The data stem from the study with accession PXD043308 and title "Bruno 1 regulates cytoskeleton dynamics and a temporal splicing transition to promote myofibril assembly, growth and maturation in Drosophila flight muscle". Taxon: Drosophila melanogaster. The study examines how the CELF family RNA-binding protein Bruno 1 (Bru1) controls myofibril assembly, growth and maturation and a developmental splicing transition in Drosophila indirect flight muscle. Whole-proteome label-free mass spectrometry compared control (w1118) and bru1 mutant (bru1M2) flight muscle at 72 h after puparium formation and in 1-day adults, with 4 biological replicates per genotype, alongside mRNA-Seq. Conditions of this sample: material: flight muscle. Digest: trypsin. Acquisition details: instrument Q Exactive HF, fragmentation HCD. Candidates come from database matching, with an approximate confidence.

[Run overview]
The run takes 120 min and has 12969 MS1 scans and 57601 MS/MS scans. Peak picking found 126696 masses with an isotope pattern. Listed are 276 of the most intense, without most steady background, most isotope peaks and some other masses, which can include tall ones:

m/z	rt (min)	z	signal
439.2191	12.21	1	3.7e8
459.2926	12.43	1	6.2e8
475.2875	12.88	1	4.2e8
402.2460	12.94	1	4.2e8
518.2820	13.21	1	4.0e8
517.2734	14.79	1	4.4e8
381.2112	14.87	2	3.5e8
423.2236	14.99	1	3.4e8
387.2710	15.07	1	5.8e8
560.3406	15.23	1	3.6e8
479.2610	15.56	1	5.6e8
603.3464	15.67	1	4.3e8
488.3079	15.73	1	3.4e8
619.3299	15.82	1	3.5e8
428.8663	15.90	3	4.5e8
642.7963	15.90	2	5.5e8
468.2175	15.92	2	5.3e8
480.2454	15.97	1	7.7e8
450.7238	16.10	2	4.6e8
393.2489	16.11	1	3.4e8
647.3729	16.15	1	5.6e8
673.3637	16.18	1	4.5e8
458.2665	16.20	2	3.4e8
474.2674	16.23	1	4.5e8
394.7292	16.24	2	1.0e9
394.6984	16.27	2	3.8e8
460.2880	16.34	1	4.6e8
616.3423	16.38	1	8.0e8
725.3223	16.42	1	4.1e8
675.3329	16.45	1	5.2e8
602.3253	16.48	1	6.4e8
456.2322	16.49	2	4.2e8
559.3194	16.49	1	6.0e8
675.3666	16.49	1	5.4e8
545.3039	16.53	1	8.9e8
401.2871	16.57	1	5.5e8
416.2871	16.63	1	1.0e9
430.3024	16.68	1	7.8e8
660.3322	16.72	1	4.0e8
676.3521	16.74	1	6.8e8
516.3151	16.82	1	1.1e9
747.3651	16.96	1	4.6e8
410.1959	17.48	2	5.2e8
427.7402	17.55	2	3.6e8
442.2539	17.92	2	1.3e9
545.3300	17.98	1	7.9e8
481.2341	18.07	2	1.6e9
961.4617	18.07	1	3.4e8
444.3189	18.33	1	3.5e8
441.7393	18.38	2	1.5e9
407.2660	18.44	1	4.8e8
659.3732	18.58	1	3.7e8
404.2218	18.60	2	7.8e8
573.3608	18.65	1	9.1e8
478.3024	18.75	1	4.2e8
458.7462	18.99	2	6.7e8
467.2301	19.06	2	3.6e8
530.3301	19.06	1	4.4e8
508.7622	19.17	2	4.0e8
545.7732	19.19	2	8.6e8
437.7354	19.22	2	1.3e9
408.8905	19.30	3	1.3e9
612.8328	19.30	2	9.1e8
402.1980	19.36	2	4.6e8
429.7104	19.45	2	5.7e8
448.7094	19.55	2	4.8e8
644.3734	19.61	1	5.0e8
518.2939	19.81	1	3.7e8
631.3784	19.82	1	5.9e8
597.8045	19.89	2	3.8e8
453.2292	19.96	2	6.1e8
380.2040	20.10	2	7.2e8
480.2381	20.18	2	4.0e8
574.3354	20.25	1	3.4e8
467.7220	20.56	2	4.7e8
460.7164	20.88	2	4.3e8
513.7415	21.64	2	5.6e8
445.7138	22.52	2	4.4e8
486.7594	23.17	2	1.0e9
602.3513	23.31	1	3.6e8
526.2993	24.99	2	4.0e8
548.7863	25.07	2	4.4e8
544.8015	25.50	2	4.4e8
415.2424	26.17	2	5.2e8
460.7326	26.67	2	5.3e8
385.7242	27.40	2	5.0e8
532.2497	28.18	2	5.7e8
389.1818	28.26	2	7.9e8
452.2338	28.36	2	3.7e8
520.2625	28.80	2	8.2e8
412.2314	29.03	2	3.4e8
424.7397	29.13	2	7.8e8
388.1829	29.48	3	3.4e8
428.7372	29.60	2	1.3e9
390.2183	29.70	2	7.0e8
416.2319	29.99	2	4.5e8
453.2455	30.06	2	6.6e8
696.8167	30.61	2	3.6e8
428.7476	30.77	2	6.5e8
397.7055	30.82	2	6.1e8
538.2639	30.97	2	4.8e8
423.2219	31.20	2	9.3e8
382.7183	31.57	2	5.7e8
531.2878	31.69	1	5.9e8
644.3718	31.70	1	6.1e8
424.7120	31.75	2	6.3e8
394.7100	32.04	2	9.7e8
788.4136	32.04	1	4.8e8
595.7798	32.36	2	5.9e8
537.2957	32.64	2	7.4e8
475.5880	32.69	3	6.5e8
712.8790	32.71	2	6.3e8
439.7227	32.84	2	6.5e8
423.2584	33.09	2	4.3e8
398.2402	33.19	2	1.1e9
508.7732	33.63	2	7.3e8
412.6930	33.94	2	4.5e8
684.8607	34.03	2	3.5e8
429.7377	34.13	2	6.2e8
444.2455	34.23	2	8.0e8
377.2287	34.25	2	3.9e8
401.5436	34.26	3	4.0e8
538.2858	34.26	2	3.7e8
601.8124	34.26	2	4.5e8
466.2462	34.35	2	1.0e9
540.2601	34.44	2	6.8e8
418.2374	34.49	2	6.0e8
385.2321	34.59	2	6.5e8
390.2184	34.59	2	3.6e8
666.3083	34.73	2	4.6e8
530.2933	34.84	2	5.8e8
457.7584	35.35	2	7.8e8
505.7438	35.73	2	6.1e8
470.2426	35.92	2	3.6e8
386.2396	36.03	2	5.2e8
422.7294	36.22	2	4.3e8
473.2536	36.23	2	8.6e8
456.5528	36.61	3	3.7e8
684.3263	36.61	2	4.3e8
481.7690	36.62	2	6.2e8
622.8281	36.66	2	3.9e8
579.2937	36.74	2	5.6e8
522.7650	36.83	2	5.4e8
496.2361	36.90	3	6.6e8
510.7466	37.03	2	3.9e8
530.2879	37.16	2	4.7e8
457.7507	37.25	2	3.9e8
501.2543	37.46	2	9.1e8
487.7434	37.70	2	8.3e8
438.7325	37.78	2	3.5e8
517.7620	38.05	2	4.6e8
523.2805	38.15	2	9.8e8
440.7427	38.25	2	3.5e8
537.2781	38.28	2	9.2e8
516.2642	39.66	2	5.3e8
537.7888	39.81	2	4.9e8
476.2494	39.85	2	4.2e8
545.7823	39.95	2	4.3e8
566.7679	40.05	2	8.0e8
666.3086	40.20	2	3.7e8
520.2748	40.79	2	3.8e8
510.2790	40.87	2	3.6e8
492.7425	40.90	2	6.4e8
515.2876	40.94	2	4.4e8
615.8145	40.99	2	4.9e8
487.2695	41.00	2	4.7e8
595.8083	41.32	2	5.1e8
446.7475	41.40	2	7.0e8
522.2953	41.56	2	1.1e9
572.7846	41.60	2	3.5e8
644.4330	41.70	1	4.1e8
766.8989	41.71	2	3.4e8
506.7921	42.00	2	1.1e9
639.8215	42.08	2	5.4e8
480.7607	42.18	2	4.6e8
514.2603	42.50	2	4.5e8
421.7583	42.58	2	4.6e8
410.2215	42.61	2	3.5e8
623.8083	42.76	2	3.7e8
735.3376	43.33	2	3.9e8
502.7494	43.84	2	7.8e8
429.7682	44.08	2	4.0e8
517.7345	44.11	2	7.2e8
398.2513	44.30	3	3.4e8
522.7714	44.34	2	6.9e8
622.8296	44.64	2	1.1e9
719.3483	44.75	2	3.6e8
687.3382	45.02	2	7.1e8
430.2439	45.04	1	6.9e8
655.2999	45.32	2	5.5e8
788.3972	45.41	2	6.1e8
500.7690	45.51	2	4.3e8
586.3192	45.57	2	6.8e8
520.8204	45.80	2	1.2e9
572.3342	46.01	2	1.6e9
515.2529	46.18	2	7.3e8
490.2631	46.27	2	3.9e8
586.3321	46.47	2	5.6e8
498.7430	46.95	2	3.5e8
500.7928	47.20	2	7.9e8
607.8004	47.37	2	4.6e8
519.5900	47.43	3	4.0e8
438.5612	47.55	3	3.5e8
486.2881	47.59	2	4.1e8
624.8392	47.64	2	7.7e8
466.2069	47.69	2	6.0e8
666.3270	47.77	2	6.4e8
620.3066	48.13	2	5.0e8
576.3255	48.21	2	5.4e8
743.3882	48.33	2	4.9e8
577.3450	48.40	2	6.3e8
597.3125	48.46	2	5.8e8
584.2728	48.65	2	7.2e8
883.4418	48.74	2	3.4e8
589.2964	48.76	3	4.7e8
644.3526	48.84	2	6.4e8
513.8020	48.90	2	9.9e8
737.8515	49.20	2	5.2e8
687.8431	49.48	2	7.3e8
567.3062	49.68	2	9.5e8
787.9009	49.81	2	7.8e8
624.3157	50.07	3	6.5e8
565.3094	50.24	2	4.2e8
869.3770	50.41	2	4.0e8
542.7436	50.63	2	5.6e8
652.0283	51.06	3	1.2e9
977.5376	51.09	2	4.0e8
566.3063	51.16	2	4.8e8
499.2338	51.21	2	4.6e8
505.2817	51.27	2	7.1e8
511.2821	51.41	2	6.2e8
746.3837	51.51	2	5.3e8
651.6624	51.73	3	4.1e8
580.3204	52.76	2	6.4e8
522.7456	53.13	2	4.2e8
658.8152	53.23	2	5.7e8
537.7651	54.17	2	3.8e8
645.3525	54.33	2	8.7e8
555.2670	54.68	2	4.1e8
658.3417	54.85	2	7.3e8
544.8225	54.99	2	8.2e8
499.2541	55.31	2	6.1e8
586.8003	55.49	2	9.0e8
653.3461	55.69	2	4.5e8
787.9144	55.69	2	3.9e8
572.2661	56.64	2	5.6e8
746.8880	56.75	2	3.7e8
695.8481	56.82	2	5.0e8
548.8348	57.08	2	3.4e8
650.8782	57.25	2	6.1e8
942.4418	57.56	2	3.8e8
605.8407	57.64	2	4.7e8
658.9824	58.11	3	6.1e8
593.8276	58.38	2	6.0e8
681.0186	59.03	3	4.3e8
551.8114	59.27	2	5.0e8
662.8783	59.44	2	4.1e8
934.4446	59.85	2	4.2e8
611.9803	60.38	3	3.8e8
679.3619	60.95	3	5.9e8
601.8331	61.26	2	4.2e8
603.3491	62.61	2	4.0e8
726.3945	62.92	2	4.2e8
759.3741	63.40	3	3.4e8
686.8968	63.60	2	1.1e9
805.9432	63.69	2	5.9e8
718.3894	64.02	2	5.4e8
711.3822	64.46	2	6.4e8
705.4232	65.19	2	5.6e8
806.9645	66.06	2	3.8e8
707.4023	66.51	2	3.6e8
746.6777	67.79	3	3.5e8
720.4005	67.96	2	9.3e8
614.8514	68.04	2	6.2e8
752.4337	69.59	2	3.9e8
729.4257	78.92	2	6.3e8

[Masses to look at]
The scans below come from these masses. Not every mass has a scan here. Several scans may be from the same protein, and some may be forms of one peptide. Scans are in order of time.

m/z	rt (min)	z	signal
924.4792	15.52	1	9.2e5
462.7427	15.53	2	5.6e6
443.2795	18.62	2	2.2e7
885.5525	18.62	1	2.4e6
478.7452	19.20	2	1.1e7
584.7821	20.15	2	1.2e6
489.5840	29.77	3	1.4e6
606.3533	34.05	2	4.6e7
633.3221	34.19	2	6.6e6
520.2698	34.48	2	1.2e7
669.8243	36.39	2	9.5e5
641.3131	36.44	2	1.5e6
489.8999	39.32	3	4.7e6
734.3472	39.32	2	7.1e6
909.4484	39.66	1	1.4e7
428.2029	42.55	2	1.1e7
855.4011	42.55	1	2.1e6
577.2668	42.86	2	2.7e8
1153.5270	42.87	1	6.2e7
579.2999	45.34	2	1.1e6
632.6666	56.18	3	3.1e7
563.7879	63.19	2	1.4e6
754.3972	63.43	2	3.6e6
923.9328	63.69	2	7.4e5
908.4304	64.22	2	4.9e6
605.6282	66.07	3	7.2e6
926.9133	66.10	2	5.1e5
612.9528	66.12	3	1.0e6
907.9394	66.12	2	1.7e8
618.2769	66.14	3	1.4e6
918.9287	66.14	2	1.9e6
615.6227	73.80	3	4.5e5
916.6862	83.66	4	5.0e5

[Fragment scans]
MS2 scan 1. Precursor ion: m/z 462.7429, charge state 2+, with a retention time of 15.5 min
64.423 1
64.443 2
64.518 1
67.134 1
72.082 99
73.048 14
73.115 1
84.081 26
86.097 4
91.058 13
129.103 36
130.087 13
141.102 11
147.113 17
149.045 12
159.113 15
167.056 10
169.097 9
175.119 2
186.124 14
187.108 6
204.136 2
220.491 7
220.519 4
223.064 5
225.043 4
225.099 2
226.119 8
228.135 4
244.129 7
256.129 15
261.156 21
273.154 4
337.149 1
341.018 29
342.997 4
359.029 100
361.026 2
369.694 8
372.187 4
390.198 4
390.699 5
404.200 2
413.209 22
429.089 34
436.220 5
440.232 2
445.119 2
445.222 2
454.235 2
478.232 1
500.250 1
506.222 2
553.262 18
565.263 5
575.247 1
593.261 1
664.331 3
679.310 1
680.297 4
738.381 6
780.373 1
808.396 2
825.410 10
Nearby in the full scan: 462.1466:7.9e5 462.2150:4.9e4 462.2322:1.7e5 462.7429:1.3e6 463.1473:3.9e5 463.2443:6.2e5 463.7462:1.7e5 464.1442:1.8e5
Likeliest peptide: VSK[+57.0215]YENK (90%)
Protein: Troponin I (wupA, P36188)
Identified fragments:
* 147.113 = y1
* 261.156 = y2
* 390.198 = y3
* 553.262 = y4
* 738.381 = y5
* 369.694 = y5 2+
* 825.410 = y6
* 413.209 = y6 2+
* 187.108 = b2
* 664.331 = b5
* 129.103 = y1-H2O
* 130.087 = y1-NH3
* 244.129 = y2-NH3
* 372.187 = y3-H2O
* 404.200 = y6-H2O 2+
* 169.097 = b2-H2O
* 159.113 = a2
* 454.235 = p-NH3 2+
* 436.220 = internal SK[+57.0215]Y
* 478.232 = internal K[+57.0215]YE
* 565.263 = internal SK[+57.0215]YE
* 72.082 = imm. V
* 84.081 = imm. K-NH3

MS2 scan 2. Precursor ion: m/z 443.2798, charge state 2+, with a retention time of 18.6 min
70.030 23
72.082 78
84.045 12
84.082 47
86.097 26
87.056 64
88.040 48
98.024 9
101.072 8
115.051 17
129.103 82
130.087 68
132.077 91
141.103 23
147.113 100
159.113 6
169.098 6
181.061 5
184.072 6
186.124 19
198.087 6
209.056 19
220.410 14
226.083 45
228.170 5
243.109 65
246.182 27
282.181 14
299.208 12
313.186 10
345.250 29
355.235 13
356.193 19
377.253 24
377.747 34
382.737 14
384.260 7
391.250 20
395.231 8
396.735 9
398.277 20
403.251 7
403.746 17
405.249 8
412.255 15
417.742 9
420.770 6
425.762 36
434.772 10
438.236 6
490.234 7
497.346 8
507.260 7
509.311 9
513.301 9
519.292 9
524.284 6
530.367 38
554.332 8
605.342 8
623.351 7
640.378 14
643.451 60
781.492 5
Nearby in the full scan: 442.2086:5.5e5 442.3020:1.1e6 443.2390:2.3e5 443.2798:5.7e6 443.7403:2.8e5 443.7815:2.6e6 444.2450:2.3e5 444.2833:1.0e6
Likeliest peptide: NQLK[+57.0215]VVK (90%)
Protein: Troponin I (wupA, P36188)
Identified fragments:
* 147.113 = y1
* 246.182 = y2
* 345.250 = y3
* 530.367 = y4
* 643.451 = y5
* 243.109 = b2
* 356.193 = b3
* 640.378 = b5
* 129.103 = y1-H2O
* 130.087 = y1-NH3
* 228.170 = y2-H2O
* 377.747 = y6-NH3 2+
* 226.083 = b2-NH3
* 524.284 = b4-NH3
* 623.351 = b5-NH3
* 87.056 = a1
* 434.772 = p-NH3 2+
* 299.208 = internal LK[+57.0215]
* 384.260 = internal K[+57.0215]VV
* 398.277 = internal LK[+57.0215]V
* 497.346 = internal LK[+57.0215]VV
* 72.082 = imm. V
* 84.045 = imm. Q-NH3
* 84.082 = imm. K-NH3
* 86.097 = imm. L/I
* 101.072 = imm. Q

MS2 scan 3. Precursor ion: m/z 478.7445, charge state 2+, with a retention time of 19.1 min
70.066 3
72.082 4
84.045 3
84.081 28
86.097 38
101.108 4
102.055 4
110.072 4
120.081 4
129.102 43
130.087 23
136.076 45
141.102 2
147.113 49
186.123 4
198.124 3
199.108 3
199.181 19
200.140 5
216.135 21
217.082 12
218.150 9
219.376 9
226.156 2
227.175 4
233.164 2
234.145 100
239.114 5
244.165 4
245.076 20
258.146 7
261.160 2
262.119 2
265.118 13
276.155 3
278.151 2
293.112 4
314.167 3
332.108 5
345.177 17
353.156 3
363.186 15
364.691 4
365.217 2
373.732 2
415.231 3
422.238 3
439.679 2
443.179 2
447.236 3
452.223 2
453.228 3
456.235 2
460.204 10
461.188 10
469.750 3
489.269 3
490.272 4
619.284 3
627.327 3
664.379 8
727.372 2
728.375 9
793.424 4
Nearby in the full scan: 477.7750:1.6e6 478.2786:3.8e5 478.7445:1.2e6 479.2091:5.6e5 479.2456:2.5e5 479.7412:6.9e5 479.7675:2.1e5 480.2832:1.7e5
Likeliest peptide: YENK[+57.0215]FAK (70%)
Protein: Troponin I (wupA, P36188), if the peptide is right
Identified fragments:
* 147.113 = y1
* 218.150 = y2
* 365.217 = y3
* 664.379 = y5
* 793.424 = y6
* 293.112 = b2
* 129.102 = y1-H2O
* 130.087 = y1-NH3
* 200.140 = y2-H2O
* 265.118 = a2
* 447.236 = internal NK[+57.0215]F
* 84.045 = imm. E-H2O
* 84.081 = imm. K-NH3
* 101.108 = imm. K
* 102.055 = imm. E
* 120.081 = imm. F
* 136.076 = imm. Y

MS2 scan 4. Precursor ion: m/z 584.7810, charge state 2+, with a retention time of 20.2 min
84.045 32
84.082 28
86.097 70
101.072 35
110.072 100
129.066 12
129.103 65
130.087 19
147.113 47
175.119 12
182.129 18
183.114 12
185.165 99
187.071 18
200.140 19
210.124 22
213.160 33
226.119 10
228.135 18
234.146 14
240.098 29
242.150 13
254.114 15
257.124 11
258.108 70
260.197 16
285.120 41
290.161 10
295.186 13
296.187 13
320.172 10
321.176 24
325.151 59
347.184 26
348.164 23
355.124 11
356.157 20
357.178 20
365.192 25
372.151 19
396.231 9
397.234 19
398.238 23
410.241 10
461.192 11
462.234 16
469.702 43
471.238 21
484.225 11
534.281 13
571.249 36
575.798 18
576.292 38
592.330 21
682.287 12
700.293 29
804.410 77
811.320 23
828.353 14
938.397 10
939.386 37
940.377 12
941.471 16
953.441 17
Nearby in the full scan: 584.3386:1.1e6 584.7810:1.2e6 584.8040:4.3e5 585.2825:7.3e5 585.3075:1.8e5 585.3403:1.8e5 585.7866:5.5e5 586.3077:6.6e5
Likeliest peptide: LVQQESQAHE (90%)
Protein: GH09623p (Dmel\CG6330, Q9VBA0)
Identified fragments:
* 285.120 = y2
* 356.157 = y3
* 571.249 = y5
* 700.293 = y6
* 828.353 = y7
* 213.160 = b2
* 682.287 = y6-H2O
* 811.320 = y7-NH3
* 938.397 = y8-H2O
* 939.386 = y8-NH3
* 469.702 = y8-H2O 2+
* 185.165 = a2
* 84.045 = imm. E-H2O
* 86.097 = imm. L/I
* 101.072 = imm. Q
* 110.072 = imm. H
Probably mixed in: QVHPDTGISSK [z=2] - y1 147.113, b2 228.135, y2 234.146, y3 321.176, b3 365.192, y6 592.330, y8 804.410, y9 941.471

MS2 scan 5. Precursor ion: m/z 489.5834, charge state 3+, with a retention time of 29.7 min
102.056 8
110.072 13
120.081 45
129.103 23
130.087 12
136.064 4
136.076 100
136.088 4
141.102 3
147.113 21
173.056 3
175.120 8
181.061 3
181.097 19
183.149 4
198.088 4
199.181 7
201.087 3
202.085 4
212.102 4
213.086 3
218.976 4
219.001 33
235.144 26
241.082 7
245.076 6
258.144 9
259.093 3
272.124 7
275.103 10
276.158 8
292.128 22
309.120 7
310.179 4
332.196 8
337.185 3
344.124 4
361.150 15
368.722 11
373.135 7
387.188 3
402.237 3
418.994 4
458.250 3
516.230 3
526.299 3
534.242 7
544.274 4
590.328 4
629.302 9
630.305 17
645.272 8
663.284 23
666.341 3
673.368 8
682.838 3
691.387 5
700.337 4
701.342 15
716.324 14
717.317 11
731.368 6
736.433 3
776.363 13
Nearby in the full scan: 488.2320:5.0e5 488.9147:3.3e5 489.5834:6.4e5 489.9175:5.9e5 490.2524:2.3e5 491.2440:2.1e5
Likeliest peptide: KK[+57.0215]EFTLEEEEK (60%); else KKE[+57.0215]FTLEEEEK (5%); else K[+57.0215]KEFTLEEEEK (5%)
Protein: Troponin I (wupA, P36188), if the peptide is right
Identified fragments (best match):
* 147.113 = y1
* 276.158 = y2
* 534.242 = y4
* 663.284 = y5
* 776.363 = y6
* 590.328 = b4
* 691.387 = b5
* 129.103 = y1-H2O
* 130.087 = y1-NH3
* 258.144 = y2-H2O
* 387.188 = y3-H2O
* 516.230 = y4-H2O
* 645.272 = y5-H2O
* 673.368 = b5-H2O
* 337.185 = b5-H2O 2+
* 458.250 = b7-H2O 2+
* 102.056 = imm. E
* 120.081 = imm. F

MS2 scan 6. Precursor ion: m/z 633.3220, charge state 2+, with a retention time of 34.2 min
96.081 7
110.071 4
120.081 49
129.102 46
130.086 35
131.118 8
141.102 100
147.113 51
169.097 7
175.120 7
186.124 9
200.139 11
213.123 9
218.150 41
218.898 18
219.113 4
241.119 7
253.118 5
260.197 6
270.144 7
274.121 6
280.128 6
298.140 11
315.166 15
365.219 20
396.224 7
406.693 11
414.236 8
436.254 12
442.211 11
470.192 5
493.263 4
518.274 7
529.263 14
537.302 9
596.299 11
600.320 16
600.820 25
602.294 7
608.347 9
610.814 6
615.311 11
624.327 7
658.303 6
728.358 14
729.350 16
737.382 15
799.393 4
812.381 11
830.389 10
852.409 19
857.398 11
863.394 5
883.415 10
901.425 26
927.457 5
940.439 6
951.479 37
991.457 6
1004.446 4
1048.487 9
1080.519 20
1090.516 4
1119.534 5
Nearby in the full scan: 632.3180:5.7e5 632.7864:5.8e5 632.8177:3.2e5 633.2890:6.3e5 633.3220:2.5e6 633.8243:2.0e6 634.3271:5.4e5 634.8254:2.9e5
Likeliest peptide: INSVEGQDYLK (65%)
Protein: RNA-splicing ligase RtcB homolog (RtcB, Q9VIW7), if the peptide is right
Identified fragments:
* 147.113 = y1
* 260.197 = y2
* 852.409 = y7
* 951.479 = y8
* 315.166 = b3
* 414.236 = b4
* 728.358 = b7
* 1119.534 = b10
* 129.102 = y1-H2O
* 130.086 = y1-NH3
* 298.140 = b3-NH3
* 396.224 = b4-H2O
* 200.139 = a2

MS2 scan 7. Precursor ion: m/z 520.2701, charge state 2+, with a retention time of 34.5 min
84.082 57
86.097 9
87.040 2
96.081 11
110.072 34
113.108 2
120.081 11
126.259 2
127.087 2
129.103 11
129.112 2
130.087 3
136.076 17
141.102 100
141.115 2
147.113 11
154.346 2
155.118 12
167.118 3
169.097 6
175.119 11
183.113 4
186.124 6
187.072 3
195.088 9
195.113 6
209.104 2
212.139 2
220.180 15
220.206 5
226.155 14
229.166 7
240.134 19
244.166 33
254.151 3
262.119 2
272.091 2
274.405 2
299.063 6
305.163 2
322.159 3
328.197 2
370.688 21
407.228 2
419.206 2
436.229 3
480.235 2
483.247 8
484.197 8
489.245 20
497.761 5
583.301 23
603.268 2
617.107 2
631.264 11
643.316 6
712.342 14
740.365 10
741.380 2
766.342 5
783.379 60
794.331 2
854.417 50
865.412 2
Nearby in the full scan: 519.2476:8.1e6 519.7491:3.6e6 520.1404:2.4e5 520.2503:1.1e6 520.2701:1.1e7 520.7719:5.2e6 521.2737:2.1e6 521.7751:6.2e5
Likeliest peptide: K[+57.0215]AAEFNFR (80%); else [+57.0215]-KAAEFNFR (10%)
Protein: Troponin I (wupA, P36188)
Identified fragments (best match):
* 175.119 = y1
* 436.229 = y3
* 583.301 = y4
* 712.342 = y5
* 783.379 = y6
* 854.417 = y7
* 328.197 = b3
* 865.412 = b7
* 305.163 = y2-NH3
* 419.206 = y3-NH3
* 766.342 = y6-NH3
* 240.134 = b2-NH3
* 229.166 = a2
* 120.081 = imm. F
* 129.112 = imm. R

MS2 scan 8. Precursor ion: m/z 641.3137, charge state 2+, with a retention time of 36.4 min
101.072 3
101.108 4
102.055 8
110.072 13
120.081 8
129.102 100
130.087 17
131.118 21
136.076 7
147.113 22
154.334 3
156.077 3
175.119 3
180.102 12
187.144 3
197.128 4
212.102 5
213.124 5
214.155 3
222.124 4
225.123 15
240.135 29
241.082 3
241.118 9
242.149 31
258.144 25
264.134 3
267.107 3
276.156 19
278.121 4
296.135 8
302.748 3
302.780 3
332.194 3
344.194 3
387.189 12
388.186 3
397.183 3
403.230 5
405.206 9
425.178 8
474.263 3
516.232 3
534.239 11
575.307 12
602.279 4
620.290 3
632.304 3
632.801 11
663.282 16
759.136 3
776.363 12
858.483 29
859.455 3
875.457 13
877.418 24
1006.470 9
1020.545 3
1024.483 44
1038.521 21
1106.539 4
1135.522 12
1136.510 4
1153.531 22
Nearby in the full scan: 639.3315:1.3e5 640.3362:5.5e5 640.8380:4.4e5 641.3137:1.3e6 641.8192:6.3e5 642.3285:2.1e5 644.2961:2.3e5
Likeliest peptide: KEFTLEEEEK (99%)
Protein: Troponin I (wupA, P36188)
Identified fragments:
* 147.113 = y1
* 276.156 = y2
* 534.239 = y4
* 663.282 = y5
* 776.363 = y6
* 1024.483 = y8
* 1153.531 = y9
* 258.144 = b2
* 405.206 = b3
* 877.418 = b7
* 1006.470 = b8
* 1135.522 = b9
* 129.102 = y1-H2O
* 130.087 = y1-NH3
* 387.189 = y3-H2O
* 516.232 = y4-H2O
* 1136.510 = y9-NH3
* 240.135 = b2-H2O
* 241.118 = b2-NH3
* 388.186 = b3-NH3
* 101.108 = a1
* 632.304 = p-H2O 2+
* 632.801 = p-NH3 2+
* 102.055 = imm. E
* 120.081 = imm. F
Probably mixed in: IQYGGSVTAANAK [z=2] - b2 242.149, y3 332.194, y4 403.230, y5 474.263, y10 875.457, y11 1038.521

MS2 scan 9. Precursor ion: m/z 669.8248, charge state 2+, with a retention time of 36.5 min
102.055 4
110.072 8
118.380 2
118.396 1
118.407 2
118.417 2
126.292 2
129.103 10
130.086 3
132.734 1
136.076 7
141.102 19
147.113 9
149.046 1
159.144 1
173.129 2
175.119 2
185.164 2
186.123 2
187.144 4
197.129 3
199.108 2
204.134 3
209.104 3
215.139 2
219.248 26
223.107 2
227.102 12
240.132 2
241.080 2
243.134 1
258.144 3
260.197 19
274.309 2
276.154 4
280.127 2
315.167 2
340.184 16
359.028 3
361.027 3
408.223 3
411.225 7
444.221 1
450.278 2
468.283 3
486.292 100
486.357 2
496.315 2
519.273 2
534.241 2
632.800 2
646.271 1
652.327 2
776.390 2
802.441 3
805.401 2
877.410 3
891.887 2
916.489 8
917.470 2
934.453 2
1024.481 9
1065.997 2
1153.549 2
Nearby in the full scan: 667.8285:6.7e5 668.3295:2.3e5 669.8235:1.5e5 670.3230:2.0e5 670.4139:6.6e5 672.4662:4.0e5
Likeliest peptide: K[+57.0215]EFTLEEEEK (35%)
Protein: Troponin I (wupA, P36188), if the peptide is right
Identified fragments:
* 147.113 = y1
* 276.154 = y2
* 534.241 = y4
* 877.410 = y7
* 1024.481 = y8
* 315.167 = b2
* 805.401 = b6
* 934.453 = b7
* 129.103 = y1-H2O
* 130.086 = y1-NH3
* 258.144 = y2-H2O
* 444.221 = b3-H2O
* 102.055 = imm. E

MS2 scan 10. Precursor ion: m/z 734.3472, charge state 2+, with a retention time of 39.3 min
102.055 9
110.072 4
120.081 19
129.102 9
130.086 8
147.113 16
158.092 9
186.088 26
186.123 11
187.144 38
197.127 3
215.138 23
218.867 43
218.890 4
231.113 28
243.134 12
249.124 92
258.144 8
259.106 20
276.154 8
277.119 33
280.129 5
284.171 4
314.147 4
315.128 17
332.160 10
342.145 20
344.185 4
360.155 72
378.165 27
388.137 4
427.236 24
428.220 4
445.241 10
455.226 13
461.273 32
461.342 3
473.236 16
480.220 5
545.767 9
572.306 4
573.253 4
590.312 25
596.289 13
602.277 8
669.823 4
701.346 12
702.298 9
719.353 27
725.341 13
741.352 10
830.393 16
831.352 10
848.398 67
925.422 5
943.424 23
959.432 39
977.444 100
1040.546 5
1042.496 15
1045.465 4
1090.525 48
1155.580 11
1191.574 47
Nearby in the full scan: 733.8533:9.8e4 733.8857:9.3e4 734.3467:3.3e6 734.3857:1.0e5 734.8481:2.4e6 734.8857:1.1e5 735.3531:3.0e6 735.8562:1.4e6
Likeliest peptide: EFTLEEEEK[+57.0215]EK (75%)
Protein: Troponin I (wupA, P36188), if the peptide is right
Identified fragments:
* 147.113 = y1
* 276.154 = y2
* 461.273 = y3
* 590.312 = y4
* 719.353 = y5
* 848.398 = y6
* 977.444 = y7
* 1090.525 = y8
* 545.767 = y8 2+
* 1191.574 = y9
* 596.289 = y9 2+
* 669.823 = y10 2+
* 277.119 = b2
* 378.165 = b3
* 129.102 = y1-H2O
* 130.086 = y1-NH3
* 258.144 = y2-H2O
* 572.306 = y4-H2O
* 701.346 = y5-H2O
* 830.393 = y6-H2O
* 959.432 = y7-H2O
* 480.220 = y7-H2O 2+
* 259.106 = b2-H2O
* 360.155 = b3-H2O
* 473.236 = b4-H2O
* 602.277 = b5-H2O
* 102.055 = a1
* 249.124 = a2
* 725.341 = p-H2O 2+
* 187.144 = internal TL-CO
* 197.127 = internal TL-H2O
* 215.138 = internal TL
* 243.134 = internal LE
* 388.137 = internal EEE
* 573.253 = internal EEEK[+57.0215]
* 120.081 = imm. F

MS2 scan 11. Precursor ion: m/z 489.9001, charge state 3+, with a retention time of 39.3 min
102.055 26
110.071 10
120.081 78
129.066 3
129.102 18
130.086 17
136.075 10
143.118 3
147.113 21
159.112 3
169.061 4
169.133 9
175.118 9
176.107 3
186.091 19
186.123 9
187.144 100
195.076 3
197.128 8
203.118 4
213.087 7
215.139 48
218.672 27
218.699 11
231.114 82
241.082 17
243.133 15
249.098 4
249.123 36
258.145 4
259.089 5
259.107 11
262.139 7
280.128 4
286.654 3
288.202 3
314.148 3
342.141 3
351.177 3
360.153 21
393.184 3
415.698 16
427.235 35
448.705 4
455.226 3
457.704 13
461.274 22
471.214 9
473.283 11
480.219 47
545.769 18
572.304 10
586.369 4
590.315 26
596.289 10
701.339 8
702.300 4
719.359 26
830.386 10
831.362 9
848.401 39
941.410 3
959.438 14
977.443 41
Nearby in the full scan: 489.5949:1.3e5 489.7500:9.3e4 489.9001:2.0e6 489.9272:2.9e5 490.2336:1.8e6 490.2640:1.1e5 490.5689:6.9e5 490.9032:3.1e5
Likeliest peptide: EFTLEEEEK[+57.0215]EK (75%)
Protein: Troponin I (wupA, P36188), if the peptide is right
Identified fragments:
* 147.113 = y1
* 461.274 = y3
* 590.315 = y4
* 719.359 = y5
* 848.401 = y6
* 977.443 = y7
* 545.769 = y8 2+
* 596.289 = y9 2+
* 129.102 = y1-H2O
* 130.086 = y1-NH3
* 258.145 = y2-H2O
* 572.304 = y4-H2O
* 286.654 = y4-H2O 2+
* 351.177 = y5-H2O 2+
* 830.386 = y6-H2O
* 415.698 = y6-H2O 2+
* 959.438 = y7-H2O
* 480.219 = y7-H2O 2+
* 259.107 = b2-H2O
* 360.153 = b3-H2O
* 102.055 = a1
* 249.123 = a2
* 187.144 = internal TL-CO
* 197.128 = internal TL-H2O
* 215.139 = internal TL
* 243.133 = internal LE
* 120.081 = imm. F

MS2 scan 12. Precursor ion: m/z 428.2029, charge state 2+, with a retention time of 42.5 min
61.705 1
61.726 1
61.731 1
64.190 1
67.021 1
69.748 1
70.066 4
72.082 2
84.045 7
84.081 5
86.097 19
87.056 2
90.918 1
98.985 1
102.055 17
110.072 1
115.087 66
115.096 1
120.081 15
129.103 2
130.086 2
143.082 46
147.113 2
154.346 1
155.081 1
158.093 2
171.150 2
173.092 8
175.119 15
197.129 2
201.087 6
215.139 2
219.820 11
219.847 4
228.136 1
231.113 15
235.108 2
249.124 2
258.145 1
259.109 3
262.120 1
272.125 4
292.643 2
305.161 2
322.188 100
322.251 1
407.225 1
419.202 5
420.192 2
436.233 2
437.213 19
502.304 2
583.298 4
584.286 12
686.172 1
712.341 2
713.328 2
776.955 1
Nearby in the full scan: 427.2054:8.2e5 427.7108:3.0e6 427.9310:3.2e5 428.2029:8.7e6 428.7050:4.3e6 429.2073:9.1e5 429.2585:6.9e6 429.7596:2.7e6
Likeliest peptide: AAEFN[+0.9840]FR (99%)
Protein: Troponin I (wupA, P36188)
Identified fragments:
* 175.119 = y1
* 322.188 = y2
* 437.213 = y3
* 584.286 = y4
* 292.643 = y4 2+
* 713.328 = y5
* 143.082 = b2
* 272.125 = b3
* 158.093 = y1-NH3
* 305.161 = y2-NH3
* 420.192 = y3-NH3
* 115.087 = a2
* 419.202 = p-H2O 2+
* 173.092 = internal AE-CO
* 201.087 = internal AE
* 84.045 = imm. E-H2O
* 102.055 = imm. E
* 120.081 = imm. F

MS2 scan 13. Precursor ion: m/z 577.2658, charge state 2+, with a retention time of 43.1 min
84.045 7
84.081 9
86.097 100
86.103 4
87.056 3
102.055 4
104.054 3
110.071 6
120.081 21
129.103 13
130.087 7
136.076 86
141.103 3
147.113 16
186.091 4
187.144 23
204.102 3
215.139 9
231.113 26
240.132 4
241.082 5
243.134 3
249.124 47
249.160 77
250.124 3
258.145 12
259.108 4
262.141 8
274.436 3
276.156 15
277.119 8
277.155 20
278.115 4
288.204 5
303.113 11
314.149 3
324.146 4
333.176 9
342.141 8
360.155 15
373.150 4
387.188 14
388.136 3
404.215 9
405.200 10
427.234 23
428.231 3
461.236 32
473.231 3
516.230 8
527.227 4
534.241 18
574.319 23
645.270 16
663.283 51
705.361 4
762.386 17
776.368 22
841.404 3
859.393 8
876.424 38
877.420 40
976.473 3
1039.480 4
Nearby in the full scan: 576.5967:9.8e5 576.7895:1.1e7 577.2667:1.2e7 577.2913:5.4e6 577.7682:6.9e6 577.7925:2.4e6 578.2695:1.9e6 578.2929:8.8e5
Against scan 8, the neutral mass is about 128.10 Da lighter. The peaks in common include that scan's y1, y2, y4, y5 and y6. Moved by the same mass: scan 8's b3 to 277.119 (b2 here).
Likeliest peptide: EFTLEEEEK (99%)
Protein: Troponin I (wupA, P36188)
Identified fragments:
* 147.113 = y1
* 276.156 = y2
* 405.200 = y3
* 534.241 = y4
* 663.283 = y5
* 776.368 = y6
* 877.420 = y7
* 277.119 = b2
* 129.103 = y1-H2O
* 130.087 = y1-NH3
* 258.145 = y2-H2O
* 387.188 = y3-H2O
* 516.230 = y4-H2O
* 645.270 = y5-H2O
* 259.108 = b2-H2O
* 360.155 = b3-H2O
* 102.055 = a1
* 249.124 = a2
* 187.144 = internal TL-CO
* 215.139 = internal TL
* 243.134 = internal LE
* 388.136 = internal EEE
* 84.045 = imm. E-H2O
* 84.081 = imm. K-NH3
* 86.097 = imm. L/I
* 120.081 = imm. F

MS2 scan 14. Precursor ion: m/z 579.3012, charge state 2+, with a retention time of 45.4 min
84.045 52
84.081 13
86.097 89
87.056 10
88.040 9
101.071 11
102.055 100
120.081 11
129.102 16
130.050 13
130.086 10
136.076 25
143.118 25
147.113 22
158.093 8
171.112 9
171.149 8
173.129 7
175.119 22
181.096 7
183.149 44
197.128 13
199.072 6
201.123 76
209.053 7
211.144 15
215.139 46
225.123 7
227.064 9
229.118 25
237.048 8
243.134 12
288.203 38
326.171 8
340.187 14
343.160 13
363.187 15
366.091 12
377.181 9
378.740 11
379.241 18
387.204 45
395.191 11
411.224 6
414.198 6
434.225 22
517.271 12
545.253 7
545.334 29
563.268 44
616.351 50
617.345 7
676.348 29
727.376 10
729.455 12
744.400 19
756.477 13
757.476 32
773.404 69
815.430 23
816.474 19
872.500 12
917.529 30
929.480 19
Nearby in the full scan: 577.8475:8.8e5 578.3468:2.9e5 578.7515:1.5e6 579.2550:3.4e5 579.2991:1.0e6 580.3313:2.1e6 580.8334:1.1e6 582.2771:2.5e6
Likeliest peptide: DLNAQVNDLR (99%)
Protein: Troponin I (wupA, P36188)
Identified fragments:
* 175.119 = y1
* 288.203 = y2
* 517.271 = y4
* 744.400 = y6
* 815.430 = y7
* 929.480 = y8
* 229.118 = b2
* 343.160 = b3
* 414.198 = b4
* 158.093 = y1-NH3
* 727.376 = y6-NH3
* 88.040 = a1
* 201.123 = a2
* 84.045 = imm. Q-NH3
* 86.097 = imm. L/I
* 87.056 = imm. N
* 101.071 = imm. Q

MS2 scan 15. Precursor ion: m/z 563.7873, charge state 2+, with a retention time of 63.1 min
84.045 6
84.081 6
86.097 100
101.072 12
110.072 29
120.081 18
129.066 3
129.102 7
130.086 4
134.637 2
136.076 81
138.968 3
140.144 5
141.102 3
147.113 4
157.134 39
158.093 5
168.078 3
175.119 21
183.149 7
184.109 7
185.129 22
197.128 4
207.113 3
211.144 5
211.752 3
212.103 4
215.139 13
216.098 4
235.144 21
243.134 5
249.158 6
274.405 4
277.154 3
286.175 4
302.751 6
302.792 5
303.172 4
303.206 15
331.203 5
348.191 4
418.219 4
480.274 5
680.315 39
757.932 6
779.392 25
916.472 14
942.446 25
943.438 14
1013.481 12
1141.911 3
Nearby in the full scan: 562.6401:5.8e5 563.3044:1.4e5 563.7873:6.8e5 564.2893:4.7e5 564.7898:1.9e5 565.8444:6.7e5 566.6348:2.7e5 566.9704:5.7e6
Likeliest peptide: LAYVDFWGR (99%)
Protein: Transmembrane protein 186 (Tmem186, Q059A4)
Identified fragments:
* 175.119 = y1
* 418.219 = y3
* 680.315 = y5
* 779.392 = y6
* 942.446 = y7
* 1013.481 = y8
* 185.129 = b2
* 348.191 = b3
* 158.093 = y1-NH3
* 157.134 = a2
* 86.097 = imm. L/I
* 120.081 = imm. F
* 136.076 = imm. Y

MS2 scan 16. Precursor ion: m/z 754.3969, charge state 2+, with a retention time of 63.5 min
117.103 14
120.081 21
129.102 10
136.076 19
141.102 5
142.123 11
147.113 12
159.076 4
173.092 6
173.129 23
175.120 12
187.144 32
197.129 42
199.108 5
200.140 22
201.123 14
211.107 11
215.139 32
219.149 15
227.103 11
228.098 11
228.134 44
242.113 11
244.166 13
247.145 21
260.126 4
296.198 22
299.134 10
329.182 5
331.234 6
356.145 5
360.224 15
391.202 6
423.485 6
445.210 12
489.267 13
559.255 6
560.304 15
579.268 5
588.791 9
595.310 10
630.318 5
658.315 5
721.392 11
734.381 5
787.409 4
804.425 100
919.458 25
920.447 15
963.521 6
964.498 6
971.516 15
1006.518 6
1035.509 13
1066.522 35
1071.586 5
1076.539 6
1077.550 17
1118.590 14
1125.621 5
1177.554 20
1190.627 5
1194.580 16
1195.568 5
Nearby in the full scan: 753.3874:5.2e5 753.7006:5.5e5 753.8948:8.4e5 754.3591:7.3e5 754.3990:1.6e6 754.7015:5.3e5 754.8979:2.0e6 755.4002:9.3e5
Likeliest peptide: ITVQFDPFAENVK (99%)
Protein: Large ribosomal subunit protein mL53 (Q95S87)
Identified fragments:
* 147.113 = y1
* 360.224 = y3
* 489.267 = y4
* 560.304 = y5
* 804.425 = y7
* 919.458 = y8
* 1066.522 = y9
* 1194.580 = y10
* 215.139 = b2
* 129.102 = y1-H2O
* 1177.554 = y10-NH3
* 588.791 = y10-H2O 2+
* 197.129 = b2-H2O
* 296.198 = b3-H2O
* 187.144 = a2
* 173.129 = internal TV-CO
* 200.140 = internal VQ-CO
* 201.123 = internal TV
* 228.134 = internal VQ
* 329.182 = internal TVQ
* 445.210 = internal PFAE
* 559.255 = internal PFAEN
* 658.315 = internal PFAENV
* 120.081 = imm. F

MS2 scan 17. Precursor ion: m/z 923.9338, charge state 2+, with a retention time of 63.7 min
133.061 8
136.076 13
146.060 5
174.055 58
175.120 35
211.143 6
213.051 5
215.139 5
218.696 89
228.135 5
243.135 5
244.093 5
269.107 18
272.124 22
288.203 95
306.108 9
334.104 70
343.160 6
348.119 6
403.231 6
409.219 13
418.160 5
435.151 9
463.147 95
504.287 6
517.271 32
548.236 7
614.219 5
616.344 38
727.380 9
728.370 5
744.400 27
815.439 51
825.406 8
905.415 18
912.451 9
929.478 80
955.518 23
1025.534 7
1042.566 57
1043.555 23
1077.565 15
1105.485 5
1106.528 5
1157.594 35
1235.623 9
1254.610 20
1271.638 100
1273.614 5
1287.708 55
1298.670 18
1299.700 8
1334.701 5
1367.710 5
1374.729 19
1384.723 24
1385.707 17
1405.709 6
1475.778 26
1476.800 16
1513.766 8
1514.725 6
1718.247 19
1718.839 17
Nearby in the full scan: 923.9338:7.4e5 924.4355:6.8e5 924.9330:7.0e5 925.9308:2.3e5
Relative to scan 14, this peptide measures about 689.27 Da heavier. Shared peaks include that scan's y1, y2, y4, y6, y7 and y8.
Likeliest peptide: DW[+31.9898]EINDLNAQVNDLR (90%)
Protein: Troponin I (wupA, P36188)
Identified fragments:
* 175.120 = y1
* 288.203 = y2
* 403.231 = y3
* 517.271 = y4
* 616.344 = y5
* 744.400 = y6
* 815.439 = y7
* 929.478 = y8
* 1042.566 = y9
* 1157.594 = y10
* 1271.638 = y11
* 1384.723 = y12
* 1513.766 = y13
* 334.104 = b2
* 463.147 = b3
* 727.380 = y6-NH3
* 912.451 = y8-NH3
* 1025.534 = y9-NH3
* 1254.610 = y11-NH3
* 306.108 = a2
* 435.151 = a3
* 215.139 = internal EI-CO
* 228.135 = internal IN
* 243.135 = internal EI
* 343.160 = internal IND
* 348.119 = internal W[+31.9898]E

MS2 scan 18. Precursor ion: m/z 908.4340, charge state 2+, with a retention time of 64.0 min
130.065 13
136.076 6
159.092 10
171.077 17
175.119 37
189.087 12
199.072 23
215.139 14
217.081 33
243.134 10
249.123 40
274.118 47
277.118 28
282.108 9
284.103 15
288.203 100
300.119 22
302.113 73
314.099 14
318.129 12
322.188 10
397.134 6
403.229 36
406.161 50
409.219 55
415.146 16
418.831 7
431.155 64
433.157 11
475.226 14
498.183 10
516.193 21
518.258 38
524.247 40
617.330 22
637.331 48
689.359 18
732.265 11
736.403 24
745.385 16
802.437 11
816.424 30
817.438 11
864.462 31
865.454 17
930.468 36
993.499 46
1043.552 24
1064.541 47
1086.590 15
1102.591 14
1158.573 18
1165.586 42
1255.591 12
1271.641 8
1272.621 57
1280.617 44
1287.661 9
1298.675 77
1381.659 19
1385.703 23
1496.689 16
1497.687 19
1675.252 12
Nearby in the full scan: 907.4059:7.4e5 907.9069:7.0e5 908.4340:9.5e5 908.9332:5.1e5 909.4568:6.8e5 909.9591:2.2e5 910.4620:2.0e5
Compared with scan 17, the neutral mass is about 31.00 Da lighter. Recurring here: that scan's y1, y2 and y3.
Likeliest peptide: DWEINDLNAQVN[+0.9840]DLR (99%)
Protein: Troponin I (wupA, P36188)
Identified fragments:
* 175.119 = y1
* 288.203 = y2
* 403.229 = y3
* 518.258 = y4
* 617.330 = y5
* 745.385 = y6
* 816.424 = y7
* 930.468 = y8
* 1043.552 = y9
* 1158.573 = y10
* 1272.621 = y11
* 1385.703 = y12
* 302.113 = b2
* 431.155 = b3
* 1255.591 = y11-NH3
* 284.103 = b2-H2O
* 274.118 = a2
* 159.092 = imm. W

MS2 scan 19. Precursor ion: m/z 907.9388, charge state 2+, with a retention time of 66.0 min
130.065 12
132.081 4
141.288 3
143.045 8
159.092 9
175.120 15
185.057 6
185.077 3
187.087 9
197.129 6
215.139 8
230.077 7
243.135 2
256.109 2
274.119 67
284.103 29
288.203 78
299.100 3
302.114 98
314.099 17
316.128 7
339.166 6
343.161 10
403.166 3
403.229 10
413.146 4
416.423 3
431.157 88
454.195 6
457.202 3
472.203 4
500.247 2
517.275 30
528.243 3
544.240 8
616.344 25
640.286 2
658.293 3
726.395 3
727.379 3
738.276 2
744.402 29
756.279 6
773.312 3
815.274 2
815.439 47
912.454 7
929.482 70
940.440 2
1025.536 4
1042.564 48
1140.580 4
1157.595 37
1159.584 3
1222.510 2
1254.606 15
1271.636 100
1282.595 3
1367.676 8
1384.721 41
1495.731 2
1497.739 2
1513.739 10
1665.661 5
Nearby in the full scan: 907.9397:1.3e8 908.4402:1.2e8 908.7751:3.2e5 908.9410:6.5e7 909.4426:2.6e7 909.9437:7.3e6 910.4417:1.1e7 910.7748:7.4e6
Compared with scan 18, the neutral mass is about 0.99 Da lighter. Shared peaks include scan 18's b2, b3, y1, y2 and y3. Moved by the same mass: scan 18's y4 to 517.275, y5 to 616.344, y6 to 744.402, y7 to 815.439, y8 to 929.482.
Likeliest peptide: DWEINDLNAQVNDLR (99%)
Protein: Troponin I (wupA, P36188)
Identified fragments:
* 175.120 = y1
* 288.203 = y2
* 403.229 = y3
* 517.275 = y4
* 616.344 = y5
* 744.402 = y6
* 815.439 = y7
* 929.482 = y8
* 1042.564 = y9
* 1157.595 = y10
* 1271.636 = y11
* 1384.721 = y12
* 302.114 = b2
* 431.157 = b3
* 544.240 = b4
* 773.312 = b6
* 500.247 = y4-NH3
* 726.395 = y6-H2O
* 727.379 = y6-NH3
* 912.454 = y8-NH3
* 1025.536 = y9-NH3
* 1254.606 = y11-NH3
* 284.103 = b2-H2O
* 413.146 = b3-H2O
* 756.279 = b6-NH3
* 274.119 = a2
* 403.166 = a3
* 215.139 = internal EI-CO
* 230.077 = internal ND
* 243.135 = internal EI
* 316.128 = internal WE
* 343.161 = internal IND
* 457.202 = internal NDLN
* 472.203 = internal EIND
* 159.092 = imm. W

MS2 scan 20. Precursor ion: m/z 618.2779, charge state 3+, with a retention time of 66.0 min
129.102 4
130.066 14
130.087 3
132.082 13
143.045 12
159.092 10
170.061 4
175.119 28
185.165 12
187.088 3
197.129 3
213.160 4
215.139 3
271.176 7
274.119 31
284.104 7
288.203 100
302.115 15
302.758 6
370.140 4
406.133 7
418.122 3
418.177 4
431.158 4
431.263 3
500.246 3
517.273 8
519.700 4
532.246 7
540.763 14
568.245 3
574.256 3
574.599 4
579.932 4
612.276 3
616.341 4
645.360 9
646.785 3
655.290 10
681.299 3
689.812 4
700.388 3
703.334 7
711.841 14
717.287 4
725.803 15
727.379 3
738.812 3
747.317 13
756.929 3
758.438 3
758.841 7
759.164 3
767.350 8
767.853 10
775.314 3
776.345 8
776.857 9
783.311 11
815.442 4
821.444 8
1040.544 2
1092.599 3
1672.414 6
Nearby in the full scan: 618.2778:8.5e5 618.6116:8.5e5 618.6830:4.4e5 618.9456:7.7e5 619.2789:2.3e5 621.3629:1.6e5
Against scan 19, this peptide measures about 37.95 Da heavier. Shared peaks include that scan's b2, b3, y1, y2, y4, y5 and y7.
Likeliest peptide: DWEINDLNAQVNDLR + a calcium ion in place of two protons (+37.947 Da) (site open) (90%)
Protein: Troponin I (wupA, P36188)
Identified fragments:
* 175.119 = y1
* 288.203 = y2
* 517.273 = y4
* 616.341 = y5
* 815.442 = y7
* 655.290 = y11 2+
* 711.841 = y12 2+
* 776.345 = y13 2+
* 579.932 = y14 3+
* 302.115 = b2
* 431.158 = b3
* 271.176 = y2-NH3
* 500.246 = y4-NH3
* 727.379 = y6-NH3
* 646.785 = y11-NH3 2+
* 703.334 = y12-NH3 2+
* 767.350 = y13-H2O 2+
* 767.853 = y13-NH3 2+
* 284.104 = b2-H2O
* 274.119 = a2
* 612.276 = p-H2O 3+
* 159.092 = imm. W

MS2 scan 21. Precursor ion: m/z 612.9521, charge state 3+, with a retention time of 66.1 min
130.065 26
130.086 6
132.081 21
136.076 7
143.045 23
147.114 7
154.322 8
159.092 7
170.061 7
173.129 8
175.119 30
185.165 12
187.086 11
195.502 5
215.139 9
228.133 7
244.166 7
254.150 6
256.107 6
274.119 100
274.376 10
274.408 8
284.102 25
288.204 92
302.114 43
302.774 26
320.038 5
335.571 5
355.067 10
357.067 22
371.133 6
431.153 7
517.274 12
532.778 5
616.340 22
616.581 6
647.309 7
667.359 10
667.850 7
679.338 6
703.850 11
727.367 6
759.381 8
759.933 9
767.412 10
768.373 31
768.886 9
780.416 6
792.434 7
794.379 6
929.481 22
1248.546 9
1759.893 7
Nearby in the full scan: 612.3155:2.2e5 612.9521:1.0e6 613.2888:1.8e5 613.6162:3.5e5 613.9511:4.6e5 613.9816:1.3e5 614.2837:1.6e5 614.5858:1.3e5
Compared with scan 19, the neutral mass is about 21.97 Da heavier. Recurring here: scan 19's b2, b3, y1, y2, y4, y5 and y8.
Likeliest peptide: DWEINDLNAQVNDLR plus a sodium ion in place of a proton (+21.982 Da), site not determined (90%)
Protein: Troponin I (wupA, P36188)
Identified fragments:
* 175.119 = y1
* 288.204 = y2
* 517.274 = y4
* 616.340 = y5
* 929.481 = y8
* 647.309 = y11 2+
* 703.850 = y12 2+
* 768.373 = y13 2+
* 302.114 = b2
* 431.153 = b3
* 727.367 = y6-NH3
* 759.381 = y13-H2O 2+
* 284.102 = b2-H2O
* 274.119 = a2
* 228.133 = internal IN
* 159.092 = imm. W

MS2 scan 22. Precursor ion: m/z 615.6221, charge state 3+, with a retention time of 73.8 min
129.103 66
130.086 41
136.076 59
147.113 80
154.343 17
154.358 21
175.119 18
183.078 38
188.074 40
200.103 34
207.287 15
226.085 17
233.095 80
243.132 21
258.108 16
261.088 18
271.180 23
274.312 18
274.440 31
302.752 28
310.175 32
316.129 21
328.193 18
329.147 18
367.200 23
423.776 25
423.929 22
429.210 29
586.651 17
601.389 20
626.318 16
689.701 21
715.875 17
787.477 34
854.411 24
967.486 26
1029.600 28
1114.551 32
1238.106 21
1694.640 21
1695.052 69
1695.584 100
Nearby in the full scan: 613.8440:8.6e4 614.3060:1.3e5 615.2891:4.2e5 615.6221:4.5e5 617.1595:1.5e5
Likeliest peptide: MENFAHFIMNEIGYK at M+1 (98%)
Protein: GH09623p (Dmel\CG6330, Q9VBA0)
Identified fragments:
* 147.113 = y1
* 310.175 = y2
* 367.200 = y3
* 854.411 = y7
* 967.486 = y8
* 1114.551 = y9
* 626.318 = y10 2+
* 261.088 = b2
* 129.103 = y1-H2O
* 130.086 = y1-NH3
* 233.095 = a2
* 136.076 = imm. Y

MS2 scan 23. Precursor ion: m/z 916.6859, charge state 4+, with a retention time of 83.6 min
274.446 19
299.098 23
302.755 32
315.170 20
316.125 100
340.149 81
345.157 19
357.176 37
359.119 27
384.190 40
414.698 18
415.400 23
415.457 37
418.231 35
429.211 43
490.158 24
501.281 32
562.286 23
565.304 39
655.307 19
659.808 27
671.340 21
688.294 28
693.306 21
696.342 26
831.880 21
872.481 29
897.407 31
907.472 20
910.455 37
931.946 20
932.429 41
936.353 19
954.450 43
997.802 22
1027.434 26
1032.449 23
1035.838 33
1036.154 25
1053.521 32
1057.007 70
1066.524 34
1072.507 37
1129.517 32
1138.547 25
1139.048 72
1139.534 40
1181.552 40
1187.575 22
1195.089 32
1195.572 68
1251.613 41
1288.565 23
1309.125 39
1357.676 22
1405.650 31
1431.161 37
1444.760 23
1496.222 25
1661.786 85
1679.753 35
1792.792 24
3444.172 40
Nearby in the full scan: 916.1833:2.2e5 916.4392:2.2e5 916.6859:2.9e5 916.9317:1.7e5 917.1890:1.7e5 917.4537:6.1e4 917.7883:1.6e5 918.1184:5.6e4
Likeliest peptide: NSNIELMDQDILYHLALGSESHDLQEMFGDVK at M+2 (95%)
Protein: GH09623p (Dmel\CG6330, Q9VBA0)
Identified fragments:
* 418.231 = y4
* 565.304 = y5
* 696.342 = y6
* 1066.524 = y9
* 1181.552 = y10
* 659.808 = y11 2+
* 1405.650 = y12
* 931.946 = y17 2+
* 1057.007 = y19 2+
* 1138.547 = y20 2+
* 1195.089 = y21 2+
* 1251.613 = y22 2+
* 1309.125 = y23 2+
* 1496.222 = y26 2+
* 997.802 = y26 3+
* 316.125 = b3
* 429.211 = b4
* 671.340 = b6
* 1139.534 = b30 3+
* 1129.517 = y20-H2O 2+
* 299.098 = b3-NH3
* 1027.434 = b9-H2O
* 315.170 = internal SNI
* 357.176 = internal NIE
* 359.119 = internal DQD
* 1139.048 = y20 2+ iso1

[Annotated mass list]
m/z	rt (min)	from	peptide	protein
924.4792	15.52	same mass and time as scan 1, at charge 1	VSK[+57.0215]YENK	wupA
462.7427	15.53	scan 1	VSK[+57.0215]YENK	wupA
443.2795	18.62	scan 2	NQLK[+57.0215]VVK	wupA
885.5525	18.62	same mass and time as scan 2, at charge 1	NQLK[+57.0215]VVK	wupA
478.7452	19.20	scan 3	YENK[+57.0215]FAK (uncertain)	wupA, if the peptide is right
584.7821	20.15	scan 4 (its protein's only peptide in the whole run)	LVQQESQAHE	GH09623p (Q9VBA0) (rests on one peptide)
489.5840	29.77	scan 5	KK[+57.0215]EFTLEEEEK (uncertain)	wupA, if the peptide is right
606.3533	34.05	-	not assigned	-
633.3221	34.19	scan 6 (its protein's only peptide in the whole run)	INSVEGQDYLK (uncertain)	RtcB, if the peptide is right (rests on one peptide)
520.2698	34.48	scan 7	K[+57.0215]AAEFNFR (site uncertain)	wupA
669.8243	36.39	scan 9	K[+57.0215]EFTLEEEEK (only a guess)	wupA, if the peptide is right
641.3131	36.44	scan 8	KEFTLEEEEK	wupA
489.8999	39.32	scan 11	EFTLEEEEK[+57.0215]EK (uncertain)	wupA, if the peptide is right
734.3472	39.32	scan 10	EFTLEEEEK[+57.0215]EK (uncertain)	wupA, if the peptide is right
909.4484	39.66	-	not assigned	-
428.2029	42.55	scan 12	AAEFN[+0.9840]FR	wupA
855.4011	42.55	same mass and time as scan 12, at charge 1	AAEFN[+0.9840]FR	wupA
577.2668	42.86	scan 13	EFTLEEEEK	wupA
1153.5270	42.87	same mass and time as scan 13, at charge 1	EFTLEEEEK	wupA
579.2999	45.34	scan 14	DLNAQVNDLR	wupA
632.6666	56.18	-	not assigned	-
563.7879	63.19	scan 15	LAYVDFWGR	Tmem186
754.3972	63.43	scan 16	ITVQFDPFAENVK	Large ribosomal subunit protein mL53 (Q95S87)
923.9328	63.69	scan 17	DW[+31.9898]EINDLNAQVNDLR	wupA
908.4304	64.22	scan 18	DWEINDLNAQVN[+0.9840]DLR	wupA
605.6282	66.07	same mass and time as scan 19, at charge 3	DWEINDLNAQVNDLR	wupA
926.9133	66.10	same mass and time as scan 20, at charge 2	DWEINDLNAQVNDLR with a calcium ion in place of two protons (+37.947 Da) (unlocalised)	wupA
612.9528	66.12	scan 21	DWEINDLNAQVNDLR and a sodium ion in place of a proton (+21.982 Da), position not fixed by the fragments	wupA
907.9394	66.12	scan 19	DWEINDLNAQVNDLR	wupA
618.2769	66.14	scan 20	DWEINDLNAQVNDLR and a calcium ion in place of two protons (+37.947 Da), position not fixed by the fragments	wupA
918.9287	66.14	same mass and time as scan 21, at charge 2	DWEINDLNAQVNDLR, carrying a sodium ion in place of a proton (+21.982 Da) at an undetermined site	wupA
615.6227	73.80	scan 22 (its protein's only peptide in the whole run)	MENFAHFIMNEIGYK at M+1	GH09623p (Q9VBA0) (rests on one peptide)
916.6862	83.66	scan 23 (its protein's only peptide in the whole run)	NSNIELMDQDILYHLALGSESHDLQEMFGDVK at M+2	GH09623p (Q9VBA0) (rests on one peptide)

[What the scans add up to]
- Scans 1, 2, 7, 8, 12, 13, 14, 17, 18, 19, 20 and 21: 8 peptides of Troponin I (wupA, P36188). These scans cover residues 182-196, 207-213, 220-234 and 236-245 of its 269 residues. Scans 3, 5, 9, 10 and 11 may belong here too.
- Scans 4, 22 and 23: 3 peptides of GH09623p (Dmel\CG6330, Q9VBA0). These scans cover residues 50-81, 92-106 and 359-368 of its 368 residues.